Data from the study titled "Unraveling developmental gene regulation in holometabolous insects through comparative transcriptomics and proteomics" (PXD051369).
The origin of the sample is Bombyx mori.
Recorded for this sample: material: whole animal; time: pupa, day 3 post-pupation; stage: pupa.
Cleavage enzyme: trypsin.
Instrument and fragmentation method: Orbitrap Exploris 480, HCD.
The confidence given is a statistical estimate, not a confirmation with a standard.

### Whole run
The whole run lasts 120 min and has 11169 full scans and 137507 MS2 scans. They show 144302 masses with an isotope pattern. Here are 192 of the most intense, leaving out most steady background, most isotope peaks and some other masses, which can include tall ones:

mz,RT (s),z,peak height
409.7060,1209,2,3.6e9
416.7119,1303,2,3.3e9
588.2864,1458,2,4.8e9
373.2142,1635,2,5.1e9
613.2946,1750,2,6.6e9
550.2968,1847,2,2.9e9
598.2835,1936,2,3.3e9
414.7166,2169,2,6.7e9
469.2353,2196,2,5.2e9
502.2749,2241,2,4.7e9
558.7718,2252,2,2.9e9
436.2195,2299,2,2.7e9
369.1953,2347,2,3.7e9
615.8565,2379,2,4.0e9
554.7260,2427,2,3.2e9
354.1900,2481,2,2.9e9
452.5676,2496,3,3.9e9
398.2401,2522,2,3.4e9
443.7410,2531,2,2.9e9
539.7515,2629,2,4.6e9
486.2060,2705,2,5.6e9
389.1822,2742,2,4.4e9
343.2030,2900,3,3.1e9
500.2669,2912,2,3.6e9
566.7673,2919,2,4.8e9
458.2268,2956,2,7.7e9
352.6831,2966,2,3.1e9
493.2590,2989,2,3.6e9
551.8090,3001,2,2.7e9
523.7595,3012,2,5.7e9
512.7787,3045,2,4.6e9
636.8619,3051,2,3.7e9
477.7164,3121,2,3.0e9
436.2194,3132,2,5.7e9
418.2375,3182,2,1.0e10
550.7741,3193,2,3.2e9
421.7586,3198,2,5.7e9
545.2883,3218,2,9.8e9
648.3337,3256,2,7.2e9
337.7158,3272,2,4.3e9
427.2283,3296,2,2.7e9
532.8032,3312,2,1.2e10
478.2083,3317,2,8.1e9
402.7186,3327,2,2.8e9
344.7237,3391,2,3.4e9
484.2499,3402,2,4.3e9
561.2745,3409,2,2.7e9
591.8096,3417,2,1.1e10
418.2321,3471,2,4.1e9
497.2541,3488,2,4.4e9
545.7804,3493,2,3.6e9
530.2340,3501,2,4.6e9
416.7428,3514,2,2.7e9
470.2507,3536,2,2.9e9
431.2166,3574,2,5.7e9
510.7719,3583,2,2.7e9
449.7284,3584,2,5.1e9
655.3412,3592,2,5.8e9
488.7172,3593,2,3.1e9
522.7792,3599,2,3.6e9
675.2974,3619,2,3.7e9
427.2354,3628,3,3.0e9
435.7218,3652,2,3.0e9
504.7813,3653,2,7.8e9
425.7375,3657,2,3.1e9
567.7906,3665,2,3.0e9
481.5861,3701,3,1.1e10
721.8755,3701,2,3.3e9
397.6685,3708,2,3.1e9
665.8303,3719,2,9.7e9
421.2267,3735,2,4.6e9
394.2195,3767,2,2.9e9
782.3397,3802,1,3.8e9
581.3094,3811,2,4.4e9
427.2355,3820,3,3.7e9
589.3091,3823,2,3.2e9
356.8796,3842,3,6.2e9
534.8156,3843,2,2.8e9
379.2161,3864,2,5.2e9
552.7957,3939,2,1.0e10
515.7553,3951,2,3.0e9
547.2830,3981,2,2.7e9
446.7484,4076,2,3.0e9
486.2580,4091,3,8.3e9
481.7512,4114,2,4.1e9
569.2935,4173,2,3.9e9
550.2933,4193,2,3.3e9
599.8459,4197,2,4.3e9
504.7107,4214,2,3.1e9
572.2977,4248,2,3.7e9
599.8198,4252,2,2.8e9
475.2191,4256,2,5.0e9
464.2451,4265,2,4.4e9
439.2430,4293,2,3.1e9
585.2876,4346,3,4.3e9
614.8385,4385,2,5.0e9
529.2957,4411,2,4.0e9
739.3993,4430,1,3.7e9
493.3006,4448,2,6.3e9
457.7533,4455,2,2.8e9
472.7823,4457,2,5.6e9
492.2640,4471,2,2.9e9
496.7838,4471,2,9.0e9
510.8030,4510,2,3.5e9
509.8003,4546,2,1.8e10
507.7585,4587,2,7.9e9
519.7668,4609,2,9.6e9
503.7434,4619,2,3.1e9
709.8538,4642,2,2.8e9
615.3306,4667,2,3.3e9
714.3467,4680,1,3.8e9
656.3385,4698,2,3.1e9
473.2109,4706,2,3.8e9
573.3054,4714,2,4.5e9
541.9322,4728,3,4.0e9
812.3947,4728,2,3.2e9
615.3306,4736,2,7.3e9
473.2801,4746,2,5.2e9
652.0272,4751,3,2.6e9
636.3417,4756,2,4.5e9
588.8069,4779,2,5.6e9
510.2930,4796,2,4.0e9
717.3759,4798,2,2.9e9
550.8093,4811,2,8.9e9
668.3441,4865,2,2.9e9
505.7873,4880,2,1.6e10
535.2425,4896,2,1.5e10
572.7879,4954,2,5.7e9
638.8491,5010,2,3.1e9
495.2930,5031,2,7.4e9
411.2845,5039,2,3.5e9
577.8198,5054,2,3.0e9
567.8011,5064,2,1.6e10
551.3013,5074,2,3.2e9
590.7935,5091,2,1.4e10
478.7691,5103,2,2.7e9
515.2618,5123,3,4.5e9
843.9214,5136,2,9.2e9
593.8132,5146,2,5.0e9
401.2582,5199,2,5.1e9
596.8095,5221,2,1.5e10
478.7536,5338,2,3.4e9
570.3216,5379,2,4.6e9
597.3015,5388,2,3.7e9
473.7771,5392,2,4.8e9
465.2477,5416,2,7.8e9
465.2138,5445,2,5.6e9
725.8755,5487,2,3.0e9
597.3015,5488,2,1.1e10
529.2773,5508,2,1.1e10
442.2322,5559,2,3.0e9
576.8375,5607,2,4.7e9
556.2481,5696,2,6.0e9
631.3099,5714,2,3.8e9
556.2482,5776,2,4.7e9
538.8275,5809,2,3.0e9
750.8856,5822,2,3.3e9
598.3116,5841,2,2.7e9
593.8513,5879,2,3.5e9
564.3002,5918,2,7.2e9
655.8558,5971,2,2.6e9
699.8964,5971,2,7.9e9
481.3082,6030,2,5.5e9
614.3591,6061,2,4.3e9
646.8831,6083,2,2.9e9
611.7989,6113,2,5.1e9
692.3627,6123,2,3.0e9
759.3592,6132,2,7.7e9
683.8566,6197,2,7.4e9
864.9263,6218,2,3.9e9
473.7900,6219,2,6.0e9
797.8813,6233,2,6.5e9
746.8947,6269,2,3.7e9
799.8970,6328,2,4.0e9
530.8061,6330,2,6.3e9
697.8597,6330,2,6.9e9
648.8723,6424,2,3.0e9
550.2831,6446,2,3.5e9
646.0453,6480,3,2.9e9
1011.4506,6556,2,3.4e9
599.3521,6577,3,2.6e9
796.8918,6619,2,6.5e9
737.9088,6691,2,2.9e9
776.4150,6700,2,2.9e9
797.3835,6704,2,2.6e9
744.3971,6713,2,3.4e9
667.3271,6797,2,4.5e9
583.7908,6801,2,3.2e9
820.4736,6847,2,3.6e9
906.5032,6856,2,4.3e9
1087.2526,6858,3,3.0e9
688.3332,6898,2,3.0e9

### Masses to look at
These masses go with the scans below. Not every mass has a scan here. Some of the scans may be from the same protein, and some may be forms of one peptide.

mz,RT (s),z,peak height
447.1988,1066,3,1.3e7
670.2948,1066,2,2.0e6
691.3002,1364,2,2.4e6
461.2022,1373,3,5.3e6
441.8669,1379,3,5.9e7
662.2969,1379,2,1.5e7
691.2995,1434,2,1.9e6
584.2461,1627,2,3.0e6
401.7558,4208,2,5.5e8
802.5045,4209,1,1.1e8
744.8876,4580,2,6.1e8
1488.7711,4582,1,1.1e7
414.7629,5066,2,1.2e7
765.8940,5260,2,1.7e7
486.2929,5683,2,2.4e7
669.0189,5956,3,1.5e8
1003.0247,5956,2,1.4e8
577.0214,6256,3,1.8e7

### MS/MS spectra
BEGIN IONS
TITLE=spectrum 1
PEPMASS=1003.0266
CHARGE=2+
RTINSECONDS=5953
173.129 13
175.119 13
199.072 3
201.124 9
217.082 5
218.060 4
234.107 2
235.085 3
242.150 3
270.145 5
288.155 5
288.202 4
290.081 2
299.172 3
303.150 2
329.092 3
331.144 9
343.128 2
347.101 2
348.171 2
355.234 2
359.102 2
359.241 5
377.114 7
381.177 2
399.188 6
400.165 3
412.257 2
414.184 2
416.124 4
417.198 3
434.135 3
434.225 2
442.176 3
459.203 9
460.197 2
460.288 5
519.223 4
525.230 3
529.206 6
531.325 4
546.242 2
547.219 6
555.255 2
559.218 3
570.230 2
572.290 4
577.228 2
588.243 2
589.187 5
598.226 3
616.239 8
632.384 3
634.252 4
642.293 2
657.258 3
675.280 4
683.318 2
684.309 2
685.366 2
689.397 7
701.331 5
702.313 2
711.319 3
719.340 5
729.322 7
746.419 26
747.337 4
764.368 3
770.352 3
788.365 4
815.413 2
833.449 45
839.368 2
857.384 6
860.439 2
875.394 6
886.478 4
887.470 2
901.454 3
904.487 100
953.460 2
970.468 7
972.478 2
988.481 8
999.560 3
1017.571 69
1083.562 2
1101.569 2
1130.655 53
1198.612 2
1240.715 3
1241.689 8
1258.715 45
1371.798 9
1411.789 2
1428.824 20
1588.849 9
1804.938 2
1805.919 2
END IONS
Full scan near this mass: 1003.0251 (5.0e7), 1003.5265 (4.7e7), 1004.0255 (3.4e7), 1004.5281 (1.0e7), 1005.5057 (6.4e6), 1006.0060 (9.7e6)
Marked peaks:
* 173.129 = a2
* 175.119 = y1
* 199.072 = internal-SE-18
* 201.124 = b2
* 217.082 = internal-SE
* 218.060 = internal-C(+57.02)G
* 242.150 = internal-LQ
* 270.145 = b3-18
* 288.155 = b3
* 288.202 = y2
* 290.081 = internal-EC(+57.02)
* 299.172 = internal-GLQ
* 329.092 = internal-EC(+57.02)G-18
* 331.144 = internal-C(+57.02)GL
* 347.101 = internal-EC(+57.02)G
* 355.234 = internal-LQL
* 359.102 = internal-SEC(+57.02)-18
* 359.241 = y3
* 377.114 = internal-SEC(+57.02)
* 399.188 = b4-18
* 412.257 = internal-GLQL
* 417.198 = b4
* 434.135 = internal-SEC(+57.02)G
* 459.203 = internal-C(+57.02)GLQ
* 460.288 = y4
* 531.325 = y5
* 559.218 = b5-18
* 577.228 = b5
* 616.239 = b6-18
* 634.252 = b6
* 689.397 = y7
* 719.340 = a7
* 729.322 = b7-18
* 746.419 = y8
* 747.337 = b7
* 833.449 = y9
* 857.384 = b8-18
* 875.394 = b8
* 886.478 = y10-18
* 904.487 = y10
* 970.468 = b9-18
* 988.481 = b9
* 999.560 = y11-18
* 1017.571 = y11
* 1083.562 = b10-18
* 1101.569 = b10
* 1130.655 = y12
* 1240.715 = y13-18
* 1241.689 = y13-17
* 1258.715 = y13
* 1371.798 = y14
* 1411.789 = y15-17
* 1428.824 = y15
* 1588.849 = y16
* 1804.938 = y18
Ranked matches:
* SLSEC(+57.02)GLQLIASGGTATALR [almost certain, 99%]
Source protein: Bifunctional purine biosynthesis protein ATIC (A0A8R2HNV9)

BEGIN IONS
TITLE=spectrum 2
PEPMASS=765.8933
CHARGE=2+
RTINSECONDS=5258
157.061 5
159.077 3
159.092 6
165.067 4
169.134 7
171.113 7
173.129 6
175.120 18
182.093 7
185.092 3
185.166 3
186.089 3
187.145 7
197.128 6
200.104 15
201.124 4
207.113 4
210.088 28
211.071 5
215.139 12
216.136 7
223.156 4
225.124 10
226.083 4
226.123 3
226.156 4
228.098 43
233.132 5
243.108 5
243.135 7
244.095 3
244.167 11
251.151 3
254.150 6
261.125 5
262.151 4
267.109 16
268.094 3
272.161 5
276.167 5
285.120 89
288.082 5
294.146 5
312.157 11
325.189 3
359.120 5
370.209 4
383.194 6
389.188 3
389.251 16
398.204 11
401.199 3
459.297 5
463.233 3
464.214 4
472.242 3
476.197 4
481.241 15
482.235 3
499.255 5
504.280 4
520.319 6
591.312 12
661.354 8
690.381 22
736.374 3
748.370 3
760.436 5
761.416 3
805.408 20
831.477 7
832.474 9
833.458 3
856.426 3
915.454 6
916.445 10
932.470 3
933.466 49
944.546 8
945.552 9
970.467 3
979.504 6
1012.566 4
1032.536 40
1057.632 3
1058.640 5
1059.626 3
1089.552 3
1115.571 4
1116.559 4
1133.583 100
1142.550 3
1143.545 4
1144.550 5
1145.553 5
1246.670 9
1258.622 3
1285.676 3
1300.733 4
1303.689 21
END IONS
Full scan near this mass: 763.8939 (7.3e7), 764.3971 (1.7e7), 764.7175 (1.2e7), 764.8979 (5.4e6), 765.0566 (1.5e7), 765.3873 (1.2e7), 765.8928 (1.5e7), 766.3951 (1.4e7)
Marked peaks:
* 157.061 = b1
* 171.113 = internal-GL
* 173.129 = internal-TV-28
* 175.120 = y1
* 187.145 = internal-LT-28
* 197.128 = internal-LT-18
* 200.104 = a2
* 201.124 = internal-TV
* 210.088 = b2-18
* 211.071 = b2-17
* 215.139 = internal-LT
* 228.098 = b2
* 244.095 = internal-QD
* 254.150 = internal-GLT-18
* 267.109 = b3-18
* 268.094 = b3-17
* 272.161 = internal-GLT
* 276.167 = y2
* 285.120 = b3
* 370.209 = a4
* 389.251 = y3
* 398.204 = b4
* 481.241 = b5-18
* 499.255 = b5
* 504.280 = y4
* 591.312 = y5
* 690.381 = y6
* 805.408 = y7
* 915.454 = y8-18
* 916.445 = y8-17
* 933.466 = y8
* 1032.536 = y9
* 1115.571 = y10-18
* 1116.559 = y10-17
* 1133.583 = y10
* 1246.670 = y11
* 1285.676 = y12-18
* 1303.689 = y12
Ranked matches:
* (+42.01)-NAGLTVQDVSDITR [more likely than not, 70%]
* anything else [less likely, 30%]
Source protein: Bifunctional purine biosynthesis protein ATIC (A0A8R2HNV9), if the peptide is right

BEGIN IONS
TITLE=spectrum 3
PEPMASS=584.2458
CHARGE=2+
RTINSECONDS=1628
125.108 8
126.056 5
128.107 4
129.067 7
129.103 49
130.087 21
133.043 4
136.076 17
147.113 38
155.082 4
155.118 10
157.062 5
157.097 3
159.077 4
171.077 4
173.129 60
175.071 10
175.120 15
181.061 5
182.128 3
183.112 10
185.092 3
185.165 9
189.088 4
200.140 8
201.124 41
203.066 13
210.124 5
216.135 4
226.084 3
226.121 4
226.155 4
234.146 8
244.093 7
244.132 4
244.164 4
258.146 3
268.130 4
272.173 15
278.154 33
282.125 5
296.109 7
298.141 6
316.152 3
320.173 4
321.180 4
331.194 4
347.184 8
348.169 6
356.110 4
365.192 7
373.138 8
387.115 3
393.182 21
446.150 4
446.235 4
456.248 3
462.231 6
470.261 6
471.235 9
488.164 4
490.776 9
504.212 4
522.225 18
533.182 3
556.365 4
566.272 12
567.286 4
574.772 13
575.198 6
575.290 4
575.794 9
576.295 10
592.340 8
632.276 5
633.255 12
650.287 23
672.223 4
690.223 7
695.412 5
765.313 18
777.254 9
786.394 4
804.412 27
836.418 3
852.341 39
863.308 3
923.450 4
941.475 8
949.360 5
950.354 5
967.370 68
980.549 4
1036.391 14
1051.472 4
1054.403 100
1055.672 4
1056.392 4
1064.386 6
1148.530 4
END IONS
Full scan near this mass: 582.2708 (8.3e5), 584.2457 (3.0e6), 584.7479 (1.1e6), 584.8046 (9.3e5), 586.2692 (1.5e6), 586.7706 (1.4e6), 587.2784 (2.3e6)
Marked peaks:
* 129.103 = y1-18
* 130.087 = y1-17
* 147.113 = y1
* 173.129 = a2
* 175.071 = internal-SD-28
* 183.112 = b2-18
* 201.124 = b2
* 203.066 = internal-SD
* 244.093 = internal-DQ
* 278.154 = y2
* 298.141 = b3-18
* 316.152 = b3
* 373.138 = internal-DQE
* 393.182 = y3
* 446.150 = internal-DSDQ
* 488.164 = internal-DQED
* 504.212 = y4-18
* 522.225 = y4
* 632.276 = y5-18
* 633.255 = y5-17
* 650.287 = y5
* 765.313 = y6
* 852.341 = y7
* 949.360 = y8-18
* 967.370 = y8
* 1036.391 = y9-18
* 1054.403 = y9
Ranked matches:
* LSDSDQEDMK [almost certain, 99%]
Source protein: Bifunctional purine biosynthesis protein ATIC (A0A8R2HNV9)
Probable co-eluting peptide: QVHPDTGISSK, charge 2, m/z 584.80; its peaks: y2 234.146, y3 321.180, b3 365.192, y8 804.412, y9 941.475

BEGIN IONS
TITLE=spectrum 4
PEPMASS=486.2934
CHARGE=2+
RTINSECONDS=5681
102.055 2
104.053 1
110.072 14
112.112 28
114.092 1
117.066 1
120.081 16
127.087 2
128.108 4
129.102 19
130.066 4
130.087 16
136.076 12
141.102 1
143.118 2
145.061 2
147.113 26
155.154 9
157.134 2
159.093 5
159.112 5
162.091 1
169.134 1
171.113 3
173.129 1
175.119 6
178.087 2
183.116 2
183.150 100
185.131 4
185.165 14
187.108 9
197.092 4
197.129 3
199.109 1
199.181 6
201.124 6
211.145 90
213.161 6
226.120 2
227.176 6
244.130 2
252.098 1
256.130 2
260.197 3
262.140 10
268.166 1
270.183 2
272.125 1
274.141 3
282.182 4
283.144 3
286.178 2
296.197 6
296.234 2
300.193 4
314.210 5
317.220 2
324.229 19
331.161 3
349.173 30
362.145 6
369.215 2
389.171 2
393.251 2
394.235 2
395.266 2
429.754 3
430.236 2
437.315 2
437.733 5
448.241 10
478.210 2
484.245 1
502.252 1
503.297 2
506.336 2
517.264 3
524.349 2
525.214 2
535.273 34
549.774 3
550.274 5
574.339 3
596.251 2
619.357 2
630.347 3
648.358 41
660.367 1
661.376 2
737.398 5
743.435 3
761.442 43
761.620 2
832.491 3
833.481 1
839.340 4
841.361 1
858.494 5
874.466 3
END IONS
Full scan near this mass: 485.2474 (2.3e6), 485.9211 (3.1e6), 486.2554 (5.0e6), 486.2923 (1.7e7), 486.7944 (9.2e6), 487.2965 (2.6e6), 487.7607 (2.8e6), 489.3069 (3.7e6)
Marked peaks: no ion series assigned
Ranked matches: no reliable match

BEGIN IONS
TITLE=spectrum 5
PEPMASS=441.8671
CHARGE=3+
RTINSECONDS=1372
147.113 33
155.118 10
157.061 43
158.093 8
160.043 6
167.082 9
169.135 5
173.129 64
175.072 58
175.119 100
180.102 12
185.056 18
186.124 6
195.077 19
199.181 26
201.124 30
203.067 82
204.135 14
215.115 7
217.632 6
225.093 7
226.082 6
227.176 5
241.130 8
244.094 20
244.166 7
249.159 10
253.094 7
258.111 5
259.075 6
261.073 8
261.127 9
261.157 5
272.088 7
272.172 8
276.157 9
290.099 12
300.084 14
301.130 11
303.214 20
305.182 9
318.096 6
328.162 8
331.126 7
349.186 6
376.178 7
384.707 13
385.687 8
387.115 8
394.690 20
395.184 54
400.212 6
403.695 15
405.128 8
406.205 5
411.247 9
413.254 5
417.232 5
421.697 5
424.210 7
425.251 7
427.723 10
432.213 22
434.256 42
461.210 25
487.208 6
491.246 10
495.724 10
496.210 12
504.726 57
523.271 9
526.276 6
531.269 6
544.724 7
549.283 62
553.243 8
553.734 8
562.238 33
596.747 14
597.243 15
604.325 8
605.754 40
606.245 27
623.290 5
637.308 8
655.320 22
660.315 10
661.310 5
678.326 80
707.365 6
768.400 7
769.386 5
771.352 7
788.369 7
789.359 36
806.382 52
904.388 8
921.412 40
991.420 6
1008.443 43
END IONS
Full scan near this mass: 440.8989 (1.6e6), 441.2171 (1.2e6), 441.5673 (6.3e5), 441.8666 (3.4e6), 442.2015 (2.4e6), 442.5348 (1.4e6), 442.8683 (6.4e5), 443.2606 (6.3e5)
Compared with scan 3, this peptide measures about 156.10 Da heavier. Recurring here: that scan's b2. Shifted by that mass: scan 3's y1 to 303.214 (y2 here), y2 to 434.256 (y3 here), y3 to 549.283 (y4 here), y4 to 678.326 (y5 here), y5 to 806.382 (y6 here).
Marked peaks:
* 158.093 = y1-17
* 173.129 = a2
* 175.072 = internal-SD-28
* 175.119 = y1
* 185.056 = internal-SD-18
* 201.124 = b2
* 203.067 = internal-SD
* 217.632 = y3(2+)
* 244.094 = internal-DQ
* 258.111 = internal-QE
* 272.088 = internal-SDS-18
* 290.099 = internal-SDS
* 300.084 = internal-DSD-18
* 303.214 = y2
* 318.096 = internal-DSD
* 331.126 = internal-SDQ
* 394.690 = y6-18(2+)
* 395.184 = y6-17(2+)
* 403.695 = y6(2+)
* 405.128 = internal-SDSD
* 417.232 = y3-17
* 434.256 = y3
* 461.210 = y7(2+)
* 495.724 = y8-18(2+)
* 496.210 = y8-17(2+)
* 504.726 = y8(2+)
* 531.269 = y4-18
* 549.283 = y4
* 562.238 = y9(2+)
* 596.747 = y10-18(2+)
* 597.243 = y10-17(2+)
* 605.754 = y10(2+)
* 660.315 = y5-18
* 678.326 = y5
* 788.369 = y6-18
* 789.359 = y6-17
* 806.382 = y6
* 904.388 = y7-17
* 921.412 = y7
* 991.420 = y8-17
* 1008.443 = y8
Ranked matches:
* LSDSDQEDMKR [almost certain, 99%]
Source protein: Bifunctional purine biosynthesis protein ATIC (A0A8R2HNV9)

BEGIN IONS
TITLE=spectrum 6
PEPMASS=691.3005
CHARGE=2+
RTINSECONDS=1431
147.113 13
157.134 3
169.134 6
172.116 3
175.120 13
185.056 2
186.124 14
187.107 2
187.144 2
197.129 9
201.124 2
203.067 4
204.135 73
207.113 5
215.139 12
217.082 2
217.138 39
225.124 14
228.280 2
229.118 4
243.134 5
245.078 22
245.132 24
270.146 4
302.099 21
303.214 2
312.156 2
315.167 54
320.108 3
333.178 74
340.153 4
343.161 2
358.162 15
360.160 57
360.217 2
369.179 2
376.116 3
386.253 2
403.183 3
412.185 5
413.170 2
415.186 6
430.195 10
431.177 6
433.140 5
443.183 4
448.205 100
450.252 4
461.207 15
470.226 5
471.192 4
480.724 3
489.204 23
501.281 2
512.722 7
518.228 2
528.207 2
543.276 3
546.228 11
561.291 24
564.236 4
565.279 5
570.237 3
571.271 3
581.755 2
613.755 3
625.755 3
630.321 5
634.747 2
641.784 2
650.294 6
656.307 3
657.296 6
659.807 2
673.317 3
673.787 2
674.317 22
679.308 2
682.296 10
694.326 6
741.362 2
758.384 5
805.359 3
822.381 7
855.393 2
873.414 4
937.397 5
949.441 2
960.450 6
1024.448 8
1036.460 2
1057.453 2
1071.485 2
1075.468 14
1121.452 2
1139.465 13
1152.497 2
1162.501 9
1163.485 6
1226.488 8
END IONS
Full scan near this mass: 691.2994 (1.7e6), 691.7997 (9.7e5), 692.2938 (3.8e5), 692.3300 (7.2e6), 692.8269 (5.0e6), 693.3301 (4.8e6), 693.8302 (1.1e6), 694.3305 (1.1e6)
Marked peaks:
* 175.120 = y1
* 215.139 = a2
* 225.124 = b2-18
* 243.134 = b2
* 303.214 = y2
* 340.153 = b3-18
* 358.162 = b3
* 386.253 = y3-64
* 403.183 = y6-17(2+)
* 450.252 = y3
* 480.724 = y8-64(2+)
* 501.281 = y4-64
* 512.722 = y8(2+)
* 565.279 = y4
* 570.237 = y9(2+)
* 581.755 = y10-64(2+)
* 613.755 = y10(2+)
* 630.321 = y5-64
* 682.296 = p-18(2+)
* 694.326 = y5
* 758.384 = y6-64
* 805.359 = y6-17
* 822.381 = y6
* 873.414 = y7-64
* 937.397 = y7
* 1024.448 = y8
* 1075.468 = y9-64
* 1121.452 = y9-18
* 1139.465 = y9
* 1162.501 = y10-64
* 1226.488 = y10
Ranked matches:
* (+42.01)-LSDSDQEDM(+15.99)KR [highly likely, 85%]
* anything else [less likely, 15%]
Source protein: Bifunctional purine biosynthesis protein ATIC (A0A8R2HNV9)

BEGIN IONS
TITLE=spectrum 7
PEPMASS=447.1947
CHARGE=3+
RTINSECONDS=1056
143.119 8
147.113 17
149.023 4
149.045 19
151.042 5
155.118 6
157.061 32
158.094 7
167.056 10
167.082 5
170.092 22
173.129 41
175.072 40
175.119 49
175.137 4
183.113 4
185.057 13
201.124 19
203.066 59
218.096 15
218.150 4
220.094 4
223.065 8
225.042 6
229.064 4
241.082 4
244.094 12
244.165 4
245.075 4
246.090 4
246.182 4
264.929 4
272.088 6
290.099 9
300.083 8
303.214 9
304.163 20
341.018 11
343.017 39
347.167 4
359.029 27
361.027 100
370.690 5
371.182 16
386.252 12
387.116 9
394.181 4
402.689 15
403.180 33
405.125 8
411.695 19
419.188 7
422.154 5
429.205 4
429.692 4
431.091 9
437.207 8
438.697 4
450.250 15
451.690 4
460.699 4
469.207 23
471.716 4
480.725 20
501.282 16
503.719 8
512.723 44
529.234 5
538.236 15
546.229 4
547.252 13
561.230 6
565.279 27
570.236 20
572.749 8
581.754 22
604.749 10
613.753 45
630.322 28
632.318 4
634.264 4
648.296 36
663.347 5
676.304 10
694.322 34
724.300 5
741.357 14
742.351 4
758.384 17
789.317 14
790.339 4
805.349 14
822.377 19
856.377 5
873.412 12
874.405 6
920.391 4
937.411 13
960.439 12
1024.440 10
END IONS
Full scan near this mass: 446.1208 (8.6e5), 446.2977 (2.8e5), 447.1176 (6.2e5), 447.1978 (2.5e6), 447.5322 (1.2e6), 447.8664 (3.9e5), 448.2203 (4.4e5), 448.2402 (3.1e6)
Relative to scan 5, the neutral mass is about 15.98 Da heavier. Shared peaks include scan 5's b2, y1 and y2. Moved by the same mass, divided by the ion's charge: that scan's y3 to 450.250, y4 to 565.279, y5 to 694.322, y6 to 822.377, y6(2+) to 411.695.
Marked peaks:
* 158.094 = y1-17
* 173.129 = a2
* 175.119 = y1
* 183.113 = b2-18
* 201.124 = b2
* 272.088 = internal-SDS-18
* 290.099 = internal-SDS
* 303.214 = y2
* 386.252 = y3-64
* 402.689 = y6-18(2+)
* 403.180 = b4
* 405.125 = internal-SDSD
* 411.695 = y6(2+)
* 437.207 = y7-64(2+)
* 450.250 = y3
* 460.699 = y7-17(2+)
* 469.207 = y7(2+)
* 480.725 = y8-64(2+)
* 501.282 = y4-64
* 503.719 = y8-18(2+)
* 512.723 = y8(2+)
* 538.236 = y9-64(2+)
* 561.230 = y9-18(2+)
* 565.279 = y4
* 570.236 = y9(2+)
* 581.754 = y10-64(2+)
* 604.749 = y10-18(2+)
* 613.753 = y10(2+)
* 630.322 = y5-64
* 676.304 = y5-18
* 694.322 = y5
* 758.384 = y6-64
* 805.349 = y6-17
* 822.377 = y6
* 873.412 = y7-64
* 920.391 = y7-17
* 937.411 = y7
* 960.439 = y8-64
* 1024.440 = y8
Ranked matches:
* LSDSDQEDM(+15.99)KR [highly likely, 90%]
Source protein: Bifunctional purine biosynthesis protein ATIC (A0A8R2HNV9)

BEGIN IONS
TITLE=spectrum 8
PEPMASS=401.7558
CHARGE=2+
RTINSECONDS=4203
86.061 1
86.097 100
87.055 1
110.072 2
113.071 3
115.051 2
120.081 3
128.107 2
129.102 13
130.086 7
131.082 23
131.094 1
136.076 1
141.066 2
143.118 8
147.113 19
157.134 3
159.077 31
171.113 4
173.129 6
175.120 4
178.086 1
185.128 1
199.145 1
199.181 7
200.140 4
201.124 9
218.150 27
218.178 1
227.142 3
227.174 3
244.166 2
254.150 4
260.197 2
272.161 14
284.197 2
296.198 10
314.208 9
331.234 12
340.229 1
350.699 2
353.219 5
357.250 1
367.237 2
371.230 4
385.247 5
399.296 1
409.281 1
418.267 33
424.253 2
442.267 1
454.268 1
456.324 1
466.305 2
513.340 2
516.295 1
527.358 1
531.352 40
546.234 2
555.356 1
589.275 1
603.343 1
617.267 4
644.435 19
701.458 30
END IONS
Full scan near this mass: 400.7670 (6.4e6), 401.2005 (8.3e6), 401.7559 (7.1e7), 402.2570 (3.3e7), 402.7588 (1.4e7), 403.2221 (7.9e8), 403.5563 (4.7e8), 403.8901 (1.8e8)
Marked peaks:
* 86.097 = immonium L/I
* 129.102 = y1-18
* 130.086 = y1-17
* 131.082 = a2
* 141.066 = b2-18
* 143.118 = internal-GL-28
* 147.113 = y1
* 157.134 = internal-LA-28
* 159.077 = b2
* 171.113 = internal-GL
* 185.128 = internal-LA
* 199.181 = internal-LL-28
* 200.140 = y2-18
* 201.124 = y2-17
* 218.150 = y2
* 227.174 = internal-LL
* 244.166 = a3
* 254.150 = b3-18
* 272.161 = b3
* 284.197 = internal-GLL
* 314.208 = y3-17
* 331.234 = y3
* 357.250 = a4
* 367.237 = b4-18
* 371.230 = internal-GLLS
* 385.247 = b4
* 418.267 = y4
* 454.268 = b5-18
* 513.340 = y5-18
* 531.352 = y5
* 644.435 = y6
* 701.458 = y7
Ranked matches:
* TGLLSLAK [almost certain, 99%]
Source protein: Bifunctional purine biosynthesis protein ATIC (A0A8R2HNV9)

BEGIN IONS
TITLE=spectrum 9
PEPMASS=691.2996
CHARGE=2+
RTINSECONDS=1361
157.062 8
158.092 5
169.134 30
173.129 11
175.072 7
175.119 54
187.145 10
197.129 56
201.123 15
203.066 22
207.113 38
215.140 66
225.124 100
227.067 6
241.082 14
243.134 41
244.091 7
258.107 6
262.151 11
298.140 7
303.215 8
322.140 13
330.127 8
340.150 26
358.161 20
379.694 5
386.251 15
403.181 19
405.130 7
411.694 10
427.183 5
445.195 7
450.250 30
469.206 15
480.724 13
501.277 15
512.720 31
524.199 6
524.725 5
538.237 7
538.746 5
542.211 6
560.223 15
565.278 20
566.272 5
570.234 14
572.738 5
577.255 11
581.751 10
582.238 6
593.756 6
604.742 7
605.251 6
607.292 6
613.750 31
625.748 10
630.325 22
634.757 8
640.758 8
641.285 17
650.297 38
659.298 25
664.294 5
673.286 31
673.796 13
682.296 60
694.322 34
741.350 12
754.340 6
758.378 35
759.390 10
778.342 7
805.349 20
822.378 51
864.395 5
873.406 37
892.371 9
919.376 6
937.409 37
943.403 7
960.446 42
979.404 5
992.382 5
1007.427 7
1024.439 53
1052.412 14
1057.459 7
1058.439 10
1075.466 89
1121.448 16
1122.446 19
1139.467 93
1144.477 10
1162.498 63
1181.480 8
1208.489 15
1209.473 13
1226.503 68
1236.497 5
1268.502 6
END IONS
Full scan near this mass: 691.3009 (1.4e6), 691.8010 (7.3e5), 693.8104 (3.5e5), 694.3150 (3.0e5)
The same precursor as scan 6. Recurring here: scan 6's y6, y7, y8, y8(2+), y9, y9(2+), y10 and y10(2+).
Marked peaks:
* 158.092 = y1-17
* 175.072 = internal-SD-28
* 175.119 = y1
* 203.066 = internal-SD
* 215.140 = a2
* 225.124 = b2-18
* 243.134 = b2
* 244.091 = internal-DQ
* 258.107 = internal-QE
* 303.215 = y2
* 340.150 = b3-18
* 358.161 = b3
* 379.694 = y6-64(2+)
* 386.251 = y3-64
* 403.181 = y6-17(2+)
* 405.130 = internal-SDSD
* 411.694 = y6(2+)
* 427.183 = b4-18
* 445.195 = b4
* 450.250 = y3
* 469.206 = y7(2+)
* 480.724 = y8-64(2+)
* 501.277 = y4-64
* 512.720 = y8(2+)
* 538.237 = y9-64(2+)
* 542.211 = b5-18
* 560.223 = b5
* 565.278 = y4
* 570.234 = y9(2+)
* 581.751 = y10-64(2+)
* 604.742 = y10-18(2+)
* 613.750 = y10(2+)
* 630.325 = y5-64
* 659.298 = p-64(2+)
* 682.296 = p-18(2+)
* 694.322 = y5
* 758.378 = y6-64
* 805.349 = y6-17
* 822.378 = y6
* 873.406 = y7-64
* 937.409 = y7
* 960.446 = y8-64
* 1024.439 = y8
* 1075.466 = y9-64
* 1121.448 = y9-18
* 1122.446 = y9-17
* 1139.467 = y9
* 1162.498 = y10-64
* 1208.489 = y10-18
* 1209.473 = y10-17
* 1226.503 = y10
Ranked matches:
* (+42.01)-LSDSDQEDM(+15.99)KR [highly likely, 90%]
Source protein: Bifunctional purine biosynthesis protein ATIC (A0A8R2HNV9)

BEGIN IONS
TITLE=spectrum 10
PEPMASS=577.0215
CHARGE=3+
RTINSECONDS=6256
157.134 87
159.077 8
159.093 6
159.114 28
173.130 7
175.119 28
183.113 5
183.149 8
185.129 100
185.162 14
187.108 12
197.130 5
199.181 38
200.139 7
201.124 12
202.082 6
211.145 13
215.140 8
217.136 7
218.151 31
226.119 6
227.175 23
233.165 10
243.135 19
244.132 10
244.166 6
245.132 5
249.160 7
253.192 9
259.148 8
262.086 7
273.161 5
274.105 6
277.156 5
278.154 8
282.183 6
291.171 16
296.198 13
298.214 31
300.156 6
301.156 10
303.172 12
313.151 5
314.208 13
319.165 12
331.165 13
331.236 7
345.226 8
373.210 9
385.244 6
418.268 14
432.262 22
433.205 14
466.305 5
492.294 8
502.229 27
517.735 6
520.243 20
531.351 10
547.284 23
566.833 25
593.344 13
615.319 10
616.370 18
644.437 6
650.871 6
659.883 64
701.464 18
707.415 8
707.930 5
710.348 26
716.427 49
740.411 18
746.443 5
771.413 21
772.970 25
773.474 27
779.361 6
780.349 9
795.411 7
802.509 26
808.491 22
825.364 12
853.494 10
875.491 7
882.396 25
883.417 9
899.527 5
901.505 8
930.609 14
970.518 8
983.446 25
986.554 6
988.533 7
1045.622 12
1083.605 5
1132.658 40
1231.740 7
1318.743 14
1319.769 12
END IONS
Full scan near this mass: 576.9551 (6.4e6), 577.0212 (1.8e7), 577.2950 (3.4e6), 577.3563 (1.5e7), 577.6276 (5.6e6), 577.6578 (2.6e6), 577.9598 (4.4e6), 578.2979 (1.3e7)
Compared with scan 8, the neutral mass is about 926.55 Da heavier. Recurring here: that scan's y2, y3, y4, y5, y6 and y7.
Marked peaks:
* 157.134 = a2
* 159.077 = internal-TG
* 159.114 = internal-SV-28
* 185.129 = b2
* 187.108 = internal-SV
* 199.181 = internal-LL-28
* 200.139 = y2-18
* 201.124 = y2-17
* 218.151 = y2
* 227.175 = internal-LL
* 244.132 = internal-DK
* 298.214 = b3
* 313.151 = internal-SDK-18
* 314.208 = y3-17
* 331.165 = internal-SDK
* 331.236 = y3
* 385.244 = internal-ALLS
* 418.268 = y4
* 531.351 = y5
* 566.833 = y11(2+)
* 616.370 = y12(2+)
* 644.437 = y6
* 650.871 = y13-18(2+)
* 659.883 = y13(2+)
* 701.464 = y7
* 707.415 = y14-18(2+)
* 716.427 = y14(2+)
* 772.970 = y15(2+)
* 773.474 = y15(2+) 13C
* 802.509 = y8
* 808.491 = y16(2+)
* 930.609 = y9
* 1045.622 = y10
* 1132.658 = y11
* 1231.740 = y12
* 1318.743 = y13
Ranked matches:
* LALLSVSDKTGLLSLAK [almost certain, 99%]
Source protein: Bifunctional purine biosynthesis protein ATIC (A0A8R2HNV9)

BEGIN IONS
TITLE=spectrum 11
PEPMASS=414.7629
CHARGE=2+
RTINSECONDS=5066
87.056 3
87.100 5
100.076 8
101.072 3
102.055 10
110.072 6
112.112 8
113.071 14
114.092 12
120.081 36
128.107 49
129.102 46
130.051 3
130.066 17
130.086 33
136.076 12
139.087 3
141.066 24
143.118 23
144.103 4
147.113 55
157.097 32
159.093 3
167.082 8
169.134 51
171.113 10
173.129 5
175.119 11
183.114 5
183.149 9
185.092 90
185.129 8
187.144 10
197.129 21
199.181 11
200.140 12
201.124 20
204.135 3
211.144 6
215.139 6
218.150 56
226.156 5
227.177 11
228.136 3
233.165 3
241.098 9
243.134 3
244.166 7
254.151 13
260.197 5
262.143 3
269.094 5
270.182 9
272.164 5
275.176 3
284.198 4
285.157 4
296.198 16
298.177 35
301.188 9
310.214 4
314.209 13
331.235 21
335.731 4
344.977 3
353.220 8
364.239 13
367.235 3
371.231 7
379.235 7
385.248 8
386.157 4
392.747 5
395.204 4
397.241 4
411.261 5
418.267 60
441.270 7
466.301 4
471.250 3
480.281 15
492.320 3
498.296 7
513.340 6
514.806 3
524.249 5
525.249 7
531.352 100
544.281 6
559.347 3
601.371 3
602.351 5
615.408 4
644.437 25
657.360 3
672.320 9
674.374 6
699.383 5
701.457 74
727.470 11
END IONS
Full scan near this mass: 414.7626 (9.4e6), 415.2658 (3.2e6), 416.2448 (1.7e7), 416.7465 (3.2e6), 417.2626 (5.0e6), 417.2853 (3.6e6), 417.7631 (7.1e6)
Against scan 8, the neutral mass is about 26.01 Da heavier. Shared peaks include scan 8's y1, y2, y3, y4, y5, y6 and y7. Shifted by that mass: scan 8's b2 to 185.092, b3 to 298.177, b4 to 411.261.
Marked peaks:
* 100.076 = a1
* 129.102 = y1-18
* 130.086 = y1-17
* 143.118 = internal-GL-28
* 147.113 = y1
* 157.097 = a2
* 167.082 = b2-18
* 171.113 = internal-GL
* 185.092 = b2
* 185.129 = internal-LA
* 199.181 = internal-LL-28
* 200.140 = y2-18
* 201.124 = y2-17
* 218.150 = y2
* 227.177 = internal-LL
* 270.182 = a3
* 284.198 = internal-GLL
* 298.177 = b3
* 314.209 = y3-17
* 331.235 = y3
* 371.231 = internal-GLLS
* 385.248 = internal-LSLA
* 411.261 = b4
* 418.267 = y4
* 480.281 = b5-18
* 498.296 = b5
* 513.340 = y5-18
* 531.352 = y5
* 644.437 = y6
* 701.457 = y7
Ranked matches:
* (+26.02)-TGLLSLAK [highly likely, 90%]
Source protein: Bifunctional purine biosynthesis protein ATIC (A0A8R2HNV9)

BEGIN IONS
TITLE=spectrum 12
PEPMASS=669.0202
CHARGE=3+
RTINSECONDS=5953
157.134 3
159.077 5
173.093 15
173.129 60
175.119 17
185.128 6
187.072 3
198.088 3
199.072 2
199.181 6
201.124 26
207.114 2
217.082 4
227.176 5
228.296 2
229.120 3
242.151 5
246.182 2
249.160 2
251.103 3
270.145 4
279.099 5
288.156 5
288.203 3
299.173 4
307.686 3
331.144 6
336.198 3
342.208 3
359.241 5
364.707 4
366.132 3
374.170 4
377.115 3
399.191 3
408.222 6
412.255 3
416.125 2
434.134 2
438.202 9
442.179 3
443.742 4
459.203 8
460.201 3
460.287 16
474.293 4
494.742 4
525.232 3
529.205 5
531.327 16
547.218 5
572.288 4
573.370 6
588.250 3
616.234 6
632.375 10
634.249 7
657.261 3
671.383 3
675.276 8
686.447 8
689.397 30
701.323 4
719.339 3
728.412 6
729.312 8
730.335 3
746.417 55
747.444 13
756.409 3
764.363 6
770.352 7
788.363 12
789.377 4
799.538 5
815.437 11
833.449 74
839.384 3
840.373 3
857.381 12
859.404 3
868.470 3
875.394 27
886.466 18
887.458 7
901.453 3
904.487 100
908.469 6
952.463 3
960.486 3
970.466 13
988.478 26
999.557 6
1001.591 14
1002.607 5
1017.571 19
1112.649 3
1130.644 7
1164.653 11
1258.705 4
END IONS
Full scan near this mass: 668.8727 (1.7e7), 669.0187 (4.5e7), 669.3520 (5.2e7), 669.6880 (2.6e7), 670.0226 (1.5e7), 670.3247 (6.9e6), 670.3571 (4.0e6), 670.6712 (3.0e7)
Same neutral mass as scan 1, at another charge and at about the same time. Shared peaks include scan 1's y5, y7, y8, y9, y10, y11, y12 and y13.
Marked peaks:
* 157.134 = internal-IA-28
* 159.077 = internal-AS
* 173.129 = a2
* 175.119 = y1
* 185.128 = internal-IA
* 199.072 = internal-SE-18
* 199.181 = internal-LI-28
* 201.124 = b2
* 217.082 = internal-SE
* 227.176 = internal-LI
* 242.151 = internal-LQ
* 270.145 = b3-18
* 288.156 = b3
* 288.203 = y2
* 299.173 = internal-GLQ
* 307.686 = y6-18(2+)
* 331.144 = internal-C(+57.02)GL
* 336.198 = y7-18(2+)
* 359.241 = y3
* 364.707 = y8-18(2+)
* 377.115 = internal-SEC(+57.02)
* 399.191 = b4-18
* 408.222 = y9-18(2+)
* 412.255 = internal-GLQL
* 434.134 = internal-SEC(+57.02)G
* 443.742 = y10-18(2+)
* 459.203 = internal-C(+57.02)GLQ
* 460.287 = y4
* 531.327 = y5
* 632.375 = y6
* 634.249 = b6
* 671.383 = y7-18
* 689.397 = y7
* 728.412 = y8-18
* 746.417 = y8
* 815.437 = y9-18
* 833.449 = y9
* 857.381 = b8-18
* 875.394 = b8
* 887.458 = y10-17
* 904.487 = y10
* 960.486 = a9
* 970.466 = b9-18
* 988.478 = b9
* 999.557 = y11-18
* 1017.571 = y11
* 1112.649 = y12-18
* 1130.644 = y12
* 1258.705 = y13
Ranked matches:
* SLSEC(+57.02)GLQLIASGGTATALR [almost certain, 99%]
Source protein: Bifunctional purine biosynthesis protein ATIC (A0A8R2HNV9)
Probable co-eluting peptide: TAYDSLIVEVVK, charge 2, m/z 668.87; its peaks: b2 173.093, y2 246.182, y4 474.293, y6 686.447, y9 1001.591, y10 1164.653

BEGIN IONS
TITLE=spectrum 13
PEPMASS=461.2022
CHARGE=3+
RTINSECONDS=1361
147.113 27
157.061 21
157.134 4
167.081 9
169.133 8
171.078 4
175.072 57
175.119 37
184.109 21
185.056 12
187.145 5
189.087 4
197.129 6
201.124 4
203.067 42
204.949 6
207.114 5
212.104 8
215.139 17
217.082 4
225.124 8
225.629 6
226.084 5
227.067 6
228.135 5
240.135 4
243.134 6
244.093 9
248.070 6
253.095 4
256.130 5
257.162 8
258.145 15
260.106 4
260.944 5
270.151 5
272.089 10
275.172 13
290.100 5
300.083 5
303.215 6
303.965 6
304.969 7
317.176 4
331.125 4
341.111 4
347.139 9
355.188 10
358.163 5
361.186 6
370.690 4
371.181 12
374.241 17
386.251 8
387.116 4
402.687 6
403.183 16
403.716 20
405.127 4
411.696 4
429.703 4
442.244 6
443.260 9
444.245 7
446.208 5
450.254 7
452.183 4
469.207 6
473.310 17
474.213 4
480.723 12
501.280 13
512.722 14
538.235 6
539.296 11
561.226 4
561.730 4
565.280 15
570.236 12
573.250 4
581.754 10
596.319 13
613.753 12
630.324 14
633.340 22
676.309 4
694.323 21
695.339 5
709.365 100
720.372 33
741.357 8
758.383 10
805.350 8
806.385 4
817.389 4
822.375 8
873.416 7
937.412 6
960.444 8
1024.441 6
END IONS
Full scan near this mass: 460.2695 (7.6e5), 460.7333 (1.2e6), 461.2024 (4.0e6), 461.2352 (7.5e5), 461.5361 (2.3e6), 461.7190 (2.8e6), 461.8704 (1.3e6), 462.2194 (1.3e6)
Same neutral mass as scan 9, at another charge and at about the same time. The peaks in common include scan 9's y6, y6(2+), y7, y7(2+), y8, y8(2+), y9(2+) and y10(2+).
Marked peaks:
* 175.119 = y1
* 215.139 = a2
* 225.124 = b2-18
* 225.629 = y3(2+)
* 243.134 = b2
* 272.089 = internal-SDS-18
* 290.100 = internal-SDS
* 303.215 = y2
* 331.125 = internal-SDQ
* 358.163 = b3
* 386.251 = y3-64
* 402.687 = y6-18(2+)
* 403.183 = y6-17(2+)
* 405.127 = internal-SDSD
* 411.696 = y6(2+)
* 450.254 = y3
* 469.207 = y7(2+)
* 480.723 = y8-64(2+)
* 501.280 = y4-64
* 512.722 = y8(2+)
* 538.235 = y9-64(2+)
* 561.226 = y9-18(2+)
* 561.730 = y9-17(2+)
* 565.280 = y4
* 570.236 = y9(2+)
* 581.754 = y10-64(2+)
* 613.753 = y10(2+)
* 630.324 = y5-64
* 676.309 = y5-18
* 694.323 = y5
* 758.383 = y6-64
* 805.350 = y6-17
* 822.375 = y6
* 937.412 = y7
* 960.444 = y8-64
* 1024.441 = y8
Ranked matches:
* (+42.01)-LSDSDQEDM(+15.99)KR [highly likely, 85%]
* anything else [less likely, 15%]
Source protein: Bifunctional purine biosynthesis protein ATIC (A0A8R2HNV9)

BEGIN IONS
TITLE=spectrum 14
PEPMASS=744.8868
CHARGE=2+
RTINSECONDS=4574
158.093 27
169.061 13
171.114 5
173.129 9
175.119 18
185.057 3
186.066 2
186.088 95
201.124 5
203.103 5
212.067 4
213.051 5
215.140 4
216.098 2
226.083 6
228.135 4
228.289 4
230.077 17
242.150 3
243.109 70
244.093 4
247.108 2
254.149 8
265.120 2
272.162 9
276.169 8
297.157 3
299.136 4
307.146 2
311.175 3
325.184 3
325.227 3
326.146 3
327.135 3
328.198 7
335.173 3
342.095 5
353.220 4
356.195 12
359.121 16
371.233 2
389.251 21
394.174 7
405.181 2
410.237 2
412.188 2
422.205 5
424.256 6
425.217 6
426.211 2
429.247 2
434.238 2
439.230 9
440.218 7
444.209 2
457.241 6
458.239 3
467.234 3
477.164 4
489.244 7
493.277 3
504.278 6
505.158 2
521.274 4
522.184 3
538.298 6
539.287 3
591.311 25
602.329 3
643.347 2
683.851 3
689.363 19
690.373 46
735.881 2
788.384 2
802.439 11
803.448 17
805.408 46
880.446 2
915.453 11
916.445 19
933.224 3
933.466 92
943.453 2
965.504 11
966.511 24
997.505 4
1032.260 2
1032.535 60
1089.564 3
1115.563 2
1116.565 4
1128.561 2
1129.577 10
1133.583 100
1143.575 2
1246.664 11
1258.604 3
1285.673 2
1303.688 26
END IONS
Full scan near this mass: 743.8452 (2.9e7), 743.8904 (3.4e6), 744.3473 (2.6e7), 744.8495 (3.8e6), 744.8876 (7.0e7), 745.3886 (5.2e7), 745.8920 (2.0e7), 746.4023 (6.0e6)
Marked peaks:
* 158.093 = a2
* 169.061 = b2-17
* 171.114 = internal-GL
* 173.129 = internal-TV-28
* 175.119 = y1
* 186.088 = b2
* 201.124 = internal-TV
* 215.140 = internal-LT
* 216.098 = internal-QD-28
* 226.083 = b3-17
* 228.135 = internal-VQ
* 242.150 = internal-AGL
* 243.109 = b3
* 244.093 = internal-QD
* 254.149 = internal-GLT-18
* 272.162 = internal-GLT
* 276.169 = y2
* 328.198 = a4
* 356.195 = b4
* 389.251 = y3
* 429.247 = a5
* 439.230 = b5-18
* 440.218 = b5-17
* 444.209 = internal-TVQD
* 457.241 = b5
* 467.234 = y8(2+)
* 504.278 = y4
* 538.298 = b6-18
* 539.287 = b6-17
* 591.311 = y5
* 643.347 = y12-18(2+)
* 690.373 = y6
* 735.881 = p-18(2+)
* 788.384 = y7-17
* 805.408 = y7
* 880.446 = b9-18
* 915.453 = y8-18
* 916.445 = y8-17
* 933.466 = y8
* 1032.535 = y9
* 1115.563 = y10-18
* 1116.565 = y10-17
* 1133.583 = y10
* 1246.664 = y11
* 1285.673 = y12-18
* 1303.688 = y12
Ranked matches:
* NAGLTVQDVSDITR [almost certain, 99%]
Source protein: Bifunctional purine biosynthesis protein ATIC (A0A8R2HNV9)
Probable co-eluting peptide: DNEYYISLGQER, charge 2, m/z 743.85; its peaks: b2 230.077, b3 359.121, y4 489.244, b4 522.184, y5 602.329, y6 689.363, y7 802.439, y8 965.504

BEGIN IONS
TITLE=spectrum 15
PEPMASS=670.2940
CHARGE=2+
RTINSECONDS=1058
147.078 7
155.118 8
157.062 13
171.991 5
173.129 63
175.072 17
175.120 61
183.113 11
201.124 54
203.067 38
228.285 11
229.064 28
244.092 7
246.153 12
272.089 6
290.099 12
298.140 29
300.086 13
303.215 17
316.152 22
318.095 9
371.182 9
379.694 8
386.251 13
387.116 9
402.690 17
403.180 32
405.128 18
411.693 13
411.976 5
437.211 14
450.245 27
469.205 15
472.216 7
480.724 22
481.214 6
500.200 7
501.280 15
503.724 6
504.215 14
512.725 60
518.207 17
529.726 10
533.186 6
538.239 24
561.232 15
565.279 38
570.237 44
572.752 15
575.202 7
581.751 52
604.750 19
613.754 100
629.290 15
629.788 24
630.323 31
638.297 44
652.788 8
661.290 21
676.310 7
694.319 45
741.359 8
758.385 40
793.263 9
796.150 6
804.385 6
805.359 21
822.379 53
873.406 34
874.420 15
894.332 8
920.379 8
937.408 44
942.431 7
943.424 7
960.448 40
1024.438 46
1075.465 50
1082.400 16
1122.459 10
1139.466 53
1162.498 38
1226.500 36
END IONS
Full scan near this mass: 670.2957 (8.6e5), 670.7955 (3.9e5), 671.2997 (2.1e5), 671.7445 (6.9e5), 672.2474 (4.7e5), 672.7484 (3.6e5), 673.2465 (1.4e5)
The same neutral mass as scan 7, at another charge and at about the same time. Shared peaks include that scan's y6, y6(2+), y7, y7(2+), y8, y8(2+), y9(2+) and y10(2+).
Marked peaks:
* 173.129 = a2
* 175.072 = internal-SD-28
* 175.120 = y1
* 183.113 = b2-18
* 201.124 = b2
* 203.067 = internal-SD
* 244.092 = internal-DQ
* 272.089 = internal-SDS-18
* 290.099 = internal-SDS
* 298.140 = b3-18
* 303.215 = y2
* 316.152 = b3
* 318.095 = internal-DSD
* 379.694 = y6-64(2+)
* 386.251 = y3-64
* 402.690 = y6-18(2+)
* 403.180 = b4
* 405.128 = internal-SDSD
* 411.693 = y6(2+)
* 437.211 = y7-64(2+)
* 450.245 = y3
* 469.205 = y7(2+)
* 480.724 = y8-64(2+)
* 500.200 = b5-18
* 501.280 = y4-64
* 503.724 = y8-18(2+)
* 504.215 = y8-17(2+)
* 512.725 = y8(2+)
* 518.207 = b5
* 538.239 = y9-64(2+)
* 561.232 = y9-18(2+)
* 565.279 = y4
* 570.237 = y9(2+)
* 581.751 = y10-64(2+)
* 604.750 = y10-18(2+)
* 613.754 = y10(2+)
* 630.323 = y5-64
* 638.297 = p-64(2+)
* 661.290 = p-18(2+)
* 676.310 = y5-18
* 694.319 = y5
* 758.385 = y6-64
* 805.359 = y6-17
* 822.379 = y6
* 873.406 = y7-64
* 920.379 = y7-17
* 937.408 = y7
* 1024.438 = y8
* 1075.465 = y9-64
* 1139.466 = y9
* 1162.498 = y10-64
* 1226.500 = y10
Ranked matches:
* LSDSDQEDM(+15.99)KR [almost certain, 99%]
Source protein: Bifunctional purine biosynthesis protein ATIC (A0A8R2HNV9)

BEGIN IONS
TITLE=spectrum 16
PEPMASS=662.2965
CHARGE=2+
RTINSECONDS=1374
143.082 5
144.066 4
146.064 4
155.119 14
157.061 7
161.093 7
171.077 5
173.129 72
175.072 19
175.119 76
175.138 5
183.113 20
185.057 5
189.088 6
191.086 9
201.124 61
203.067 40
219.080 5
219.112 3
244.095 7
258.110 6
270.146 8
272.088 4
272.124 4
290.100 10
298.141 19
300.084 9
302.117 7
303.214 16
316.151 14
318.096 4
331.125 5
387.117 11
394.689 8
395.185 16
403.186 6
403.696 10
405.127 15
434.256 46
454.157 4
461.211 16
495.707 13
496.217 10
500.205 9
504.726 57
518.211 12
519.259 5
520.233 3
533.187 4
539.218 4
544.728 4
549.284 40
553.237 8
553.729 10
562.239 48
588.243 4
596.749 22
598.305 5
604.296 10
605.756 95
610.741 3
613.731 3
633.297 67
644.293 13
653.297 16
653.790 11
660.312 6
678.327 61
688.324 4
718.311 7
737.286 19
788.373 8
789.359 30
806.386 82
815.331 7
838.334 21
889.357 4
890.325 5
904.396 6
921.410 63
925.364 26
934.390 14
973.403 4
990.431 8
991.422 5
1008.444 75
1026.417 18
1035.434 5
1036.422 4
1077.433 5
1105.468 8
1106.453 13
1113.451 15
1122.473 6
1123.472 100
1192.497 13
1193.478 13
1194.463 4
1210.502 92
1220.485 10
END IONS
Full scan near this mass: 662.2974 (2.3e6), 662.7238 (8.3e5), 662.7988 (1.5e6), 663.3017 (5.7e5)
The same neutral mass as scan 5, in a different charge state and at about the same time. Recurring here: that scan's y6, y6(2+), y7, y7(2+), y8, y8(2+), y9(2+) and y10(2+).
Marked peaks:
* 173.129 = a2
* 175.072 = internal-SD-28
* 175.119 = y1
* 183.113 = b2-18
* 185.057 = internal-SD-18
* 201.124 = b2
* 203.067 = internal-SD
* 244.095 = internal-DQ
* 258.110 = internal-QE
* 272.088 = internal-SDS-18
* 290.100 = internal-SDS
* 298.141 = b3-18
* 300.084 = internal-DSD-18
* 303.214 = y2
* 316.151 = b3
* 318.096 = internal-DSD
* 331.125 = internal-SDQ
* 394.689 = y6-18(2+)
* 395.185 = y6-17(2+)
* 403.186 = b4
* 403.696 = y6(2+)
* 405.127 = internal-SDSD
* 434.256 = y3
* 461.211 = y7(2+)
* 496.217 = y8-17(2+)
* 500.205 = b5-18
* 504.726 = y8(2+)
* 518.211 = b5
* 549.284 = y4
* 553.237 = y9-18(2+)
* 553.729 = y9-17(2+)
* 562.239 = y9(2+)
* 596.749 = y10-18(2+)
* 605.756 = y10(2+)
* 653.297 = p-18(2+)
* 653.790 = p-17(2+)
* 660.312 = y5-18
* 678.327 = y5
* 788.373 = y6-18
* 789.359 = y6-17
* 806.386 = y6
* 921.410 = y7
* 990.431 = y8-18
* 991.422 = y8-17
* 1008.444 = y8
* 1105.468 = y9-18
* 1106.453 = y9-17
* 1123.472 = y9
* 1192.497 = y10-18
* 1193.478 = y10-17
* 1210.502 = y10
Ranked matches:
* LSDSDQEDMKR [almost certain, 99%]
Source protein: Bifunctional purine biosynthesis protein ATIC (A0A8R2HNV9)

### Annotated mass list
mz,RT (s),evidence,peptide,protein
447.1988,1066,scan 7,LSDSDQEDM(+15.99)KR,Bifunctional purine biosynthesis protein ATIC (A0A8R2HNV9)
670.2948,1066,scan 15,LSDSDQEDM(+15.99)KR,Bifunctional purine biosynthesis protein ATIC (A0A8R2HNV9)
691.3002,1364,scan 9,(+42.01)-LSDSDQEDM(+15.99)KR,Bifunctional purine biosynthesis protein ATIC (A0A8R2HNV9)
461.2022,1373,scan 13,(+42.01)-LSDSDQEDM(+15.99)KR,Bifunctional purine biosynthesis protein ATIC (A0A8R2HNV9)
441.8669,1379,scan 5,LSDSDQEDMKR,Bifunctional purine biosynthesis protein ATIC (A0A8R2HNV9)
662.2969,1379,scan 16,LSDSDQEDMKR,Bifunctional purine biosynthesis protein ATIC (A0A8R2HNV9)
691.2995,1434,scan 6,(+42.01)-LSDSDQEDM(+15.99)KR,Bifunctional purine biosynthesis protein ATIC (A0A8R2HNV9)
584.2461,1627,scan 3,LSDSDQEDMK,Bifunctional purine biosynthesis protein ATIC (A0A8R2HNV9)
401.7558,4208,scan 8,TGLLSLAK,Bifunctional purine biosynthesis protein ATIC (A0A8R2HNV9)
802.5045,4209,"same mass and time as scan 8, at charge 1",TGLLSLAK,Bifunctional purine biosynthesis protein ATIC (A0A8R2HNV9)
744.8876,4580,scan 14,NAGLTVQDVSDITR,Bifunctional purine biosynthesis protein ATIC (A0A8R2HNV9)
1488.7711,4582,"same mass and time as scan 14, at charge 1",NAGLTVQDVSDITR,Bifunctional purine biosynthesis protein ATIC (A0A8R2HNV9)
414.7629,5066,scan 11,(+26.02)-TGLLSLAK,Bifunctional purine biosynthesis protein ATIC (A0A8R2HNV9)
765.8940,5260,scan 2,(+42.01)-NAGLTVQDVSDITR (uncertain),"Bifunctional purine biosynthesis protein ATIC (A0A8R2HNV9), if the peptide is right"
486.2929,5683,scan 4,unknown,-
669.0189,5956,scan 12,SLSEC(+57.02)GLQLIASGGTATALR,Bifunctional purine biosynthesis protein ATIC (A0A8R2HNV9)
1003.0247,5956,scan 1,SLSEC(+57.02)GLQLIASGGTATALR,Bifunctional purine biosynthesis protein ATIC (A0A8R2HNV9)
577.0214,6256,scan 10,LALLSVSDKTGLLSLAK,Bifunctional purine biosynthesis protein ATIC (A0A8R2HNV9)

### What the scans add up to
- Scans 1, 3, 5, 6, 7, 8, 9, 10, 11, 12, 13, 14, 15 and 16: 6 peptides of Bifunctional purine biosynthesis protein ATIC (A0A8R2HNV9). These scans cover residues 7-57 and 81-91 of its 591 residues. Scan 2 may belong here too.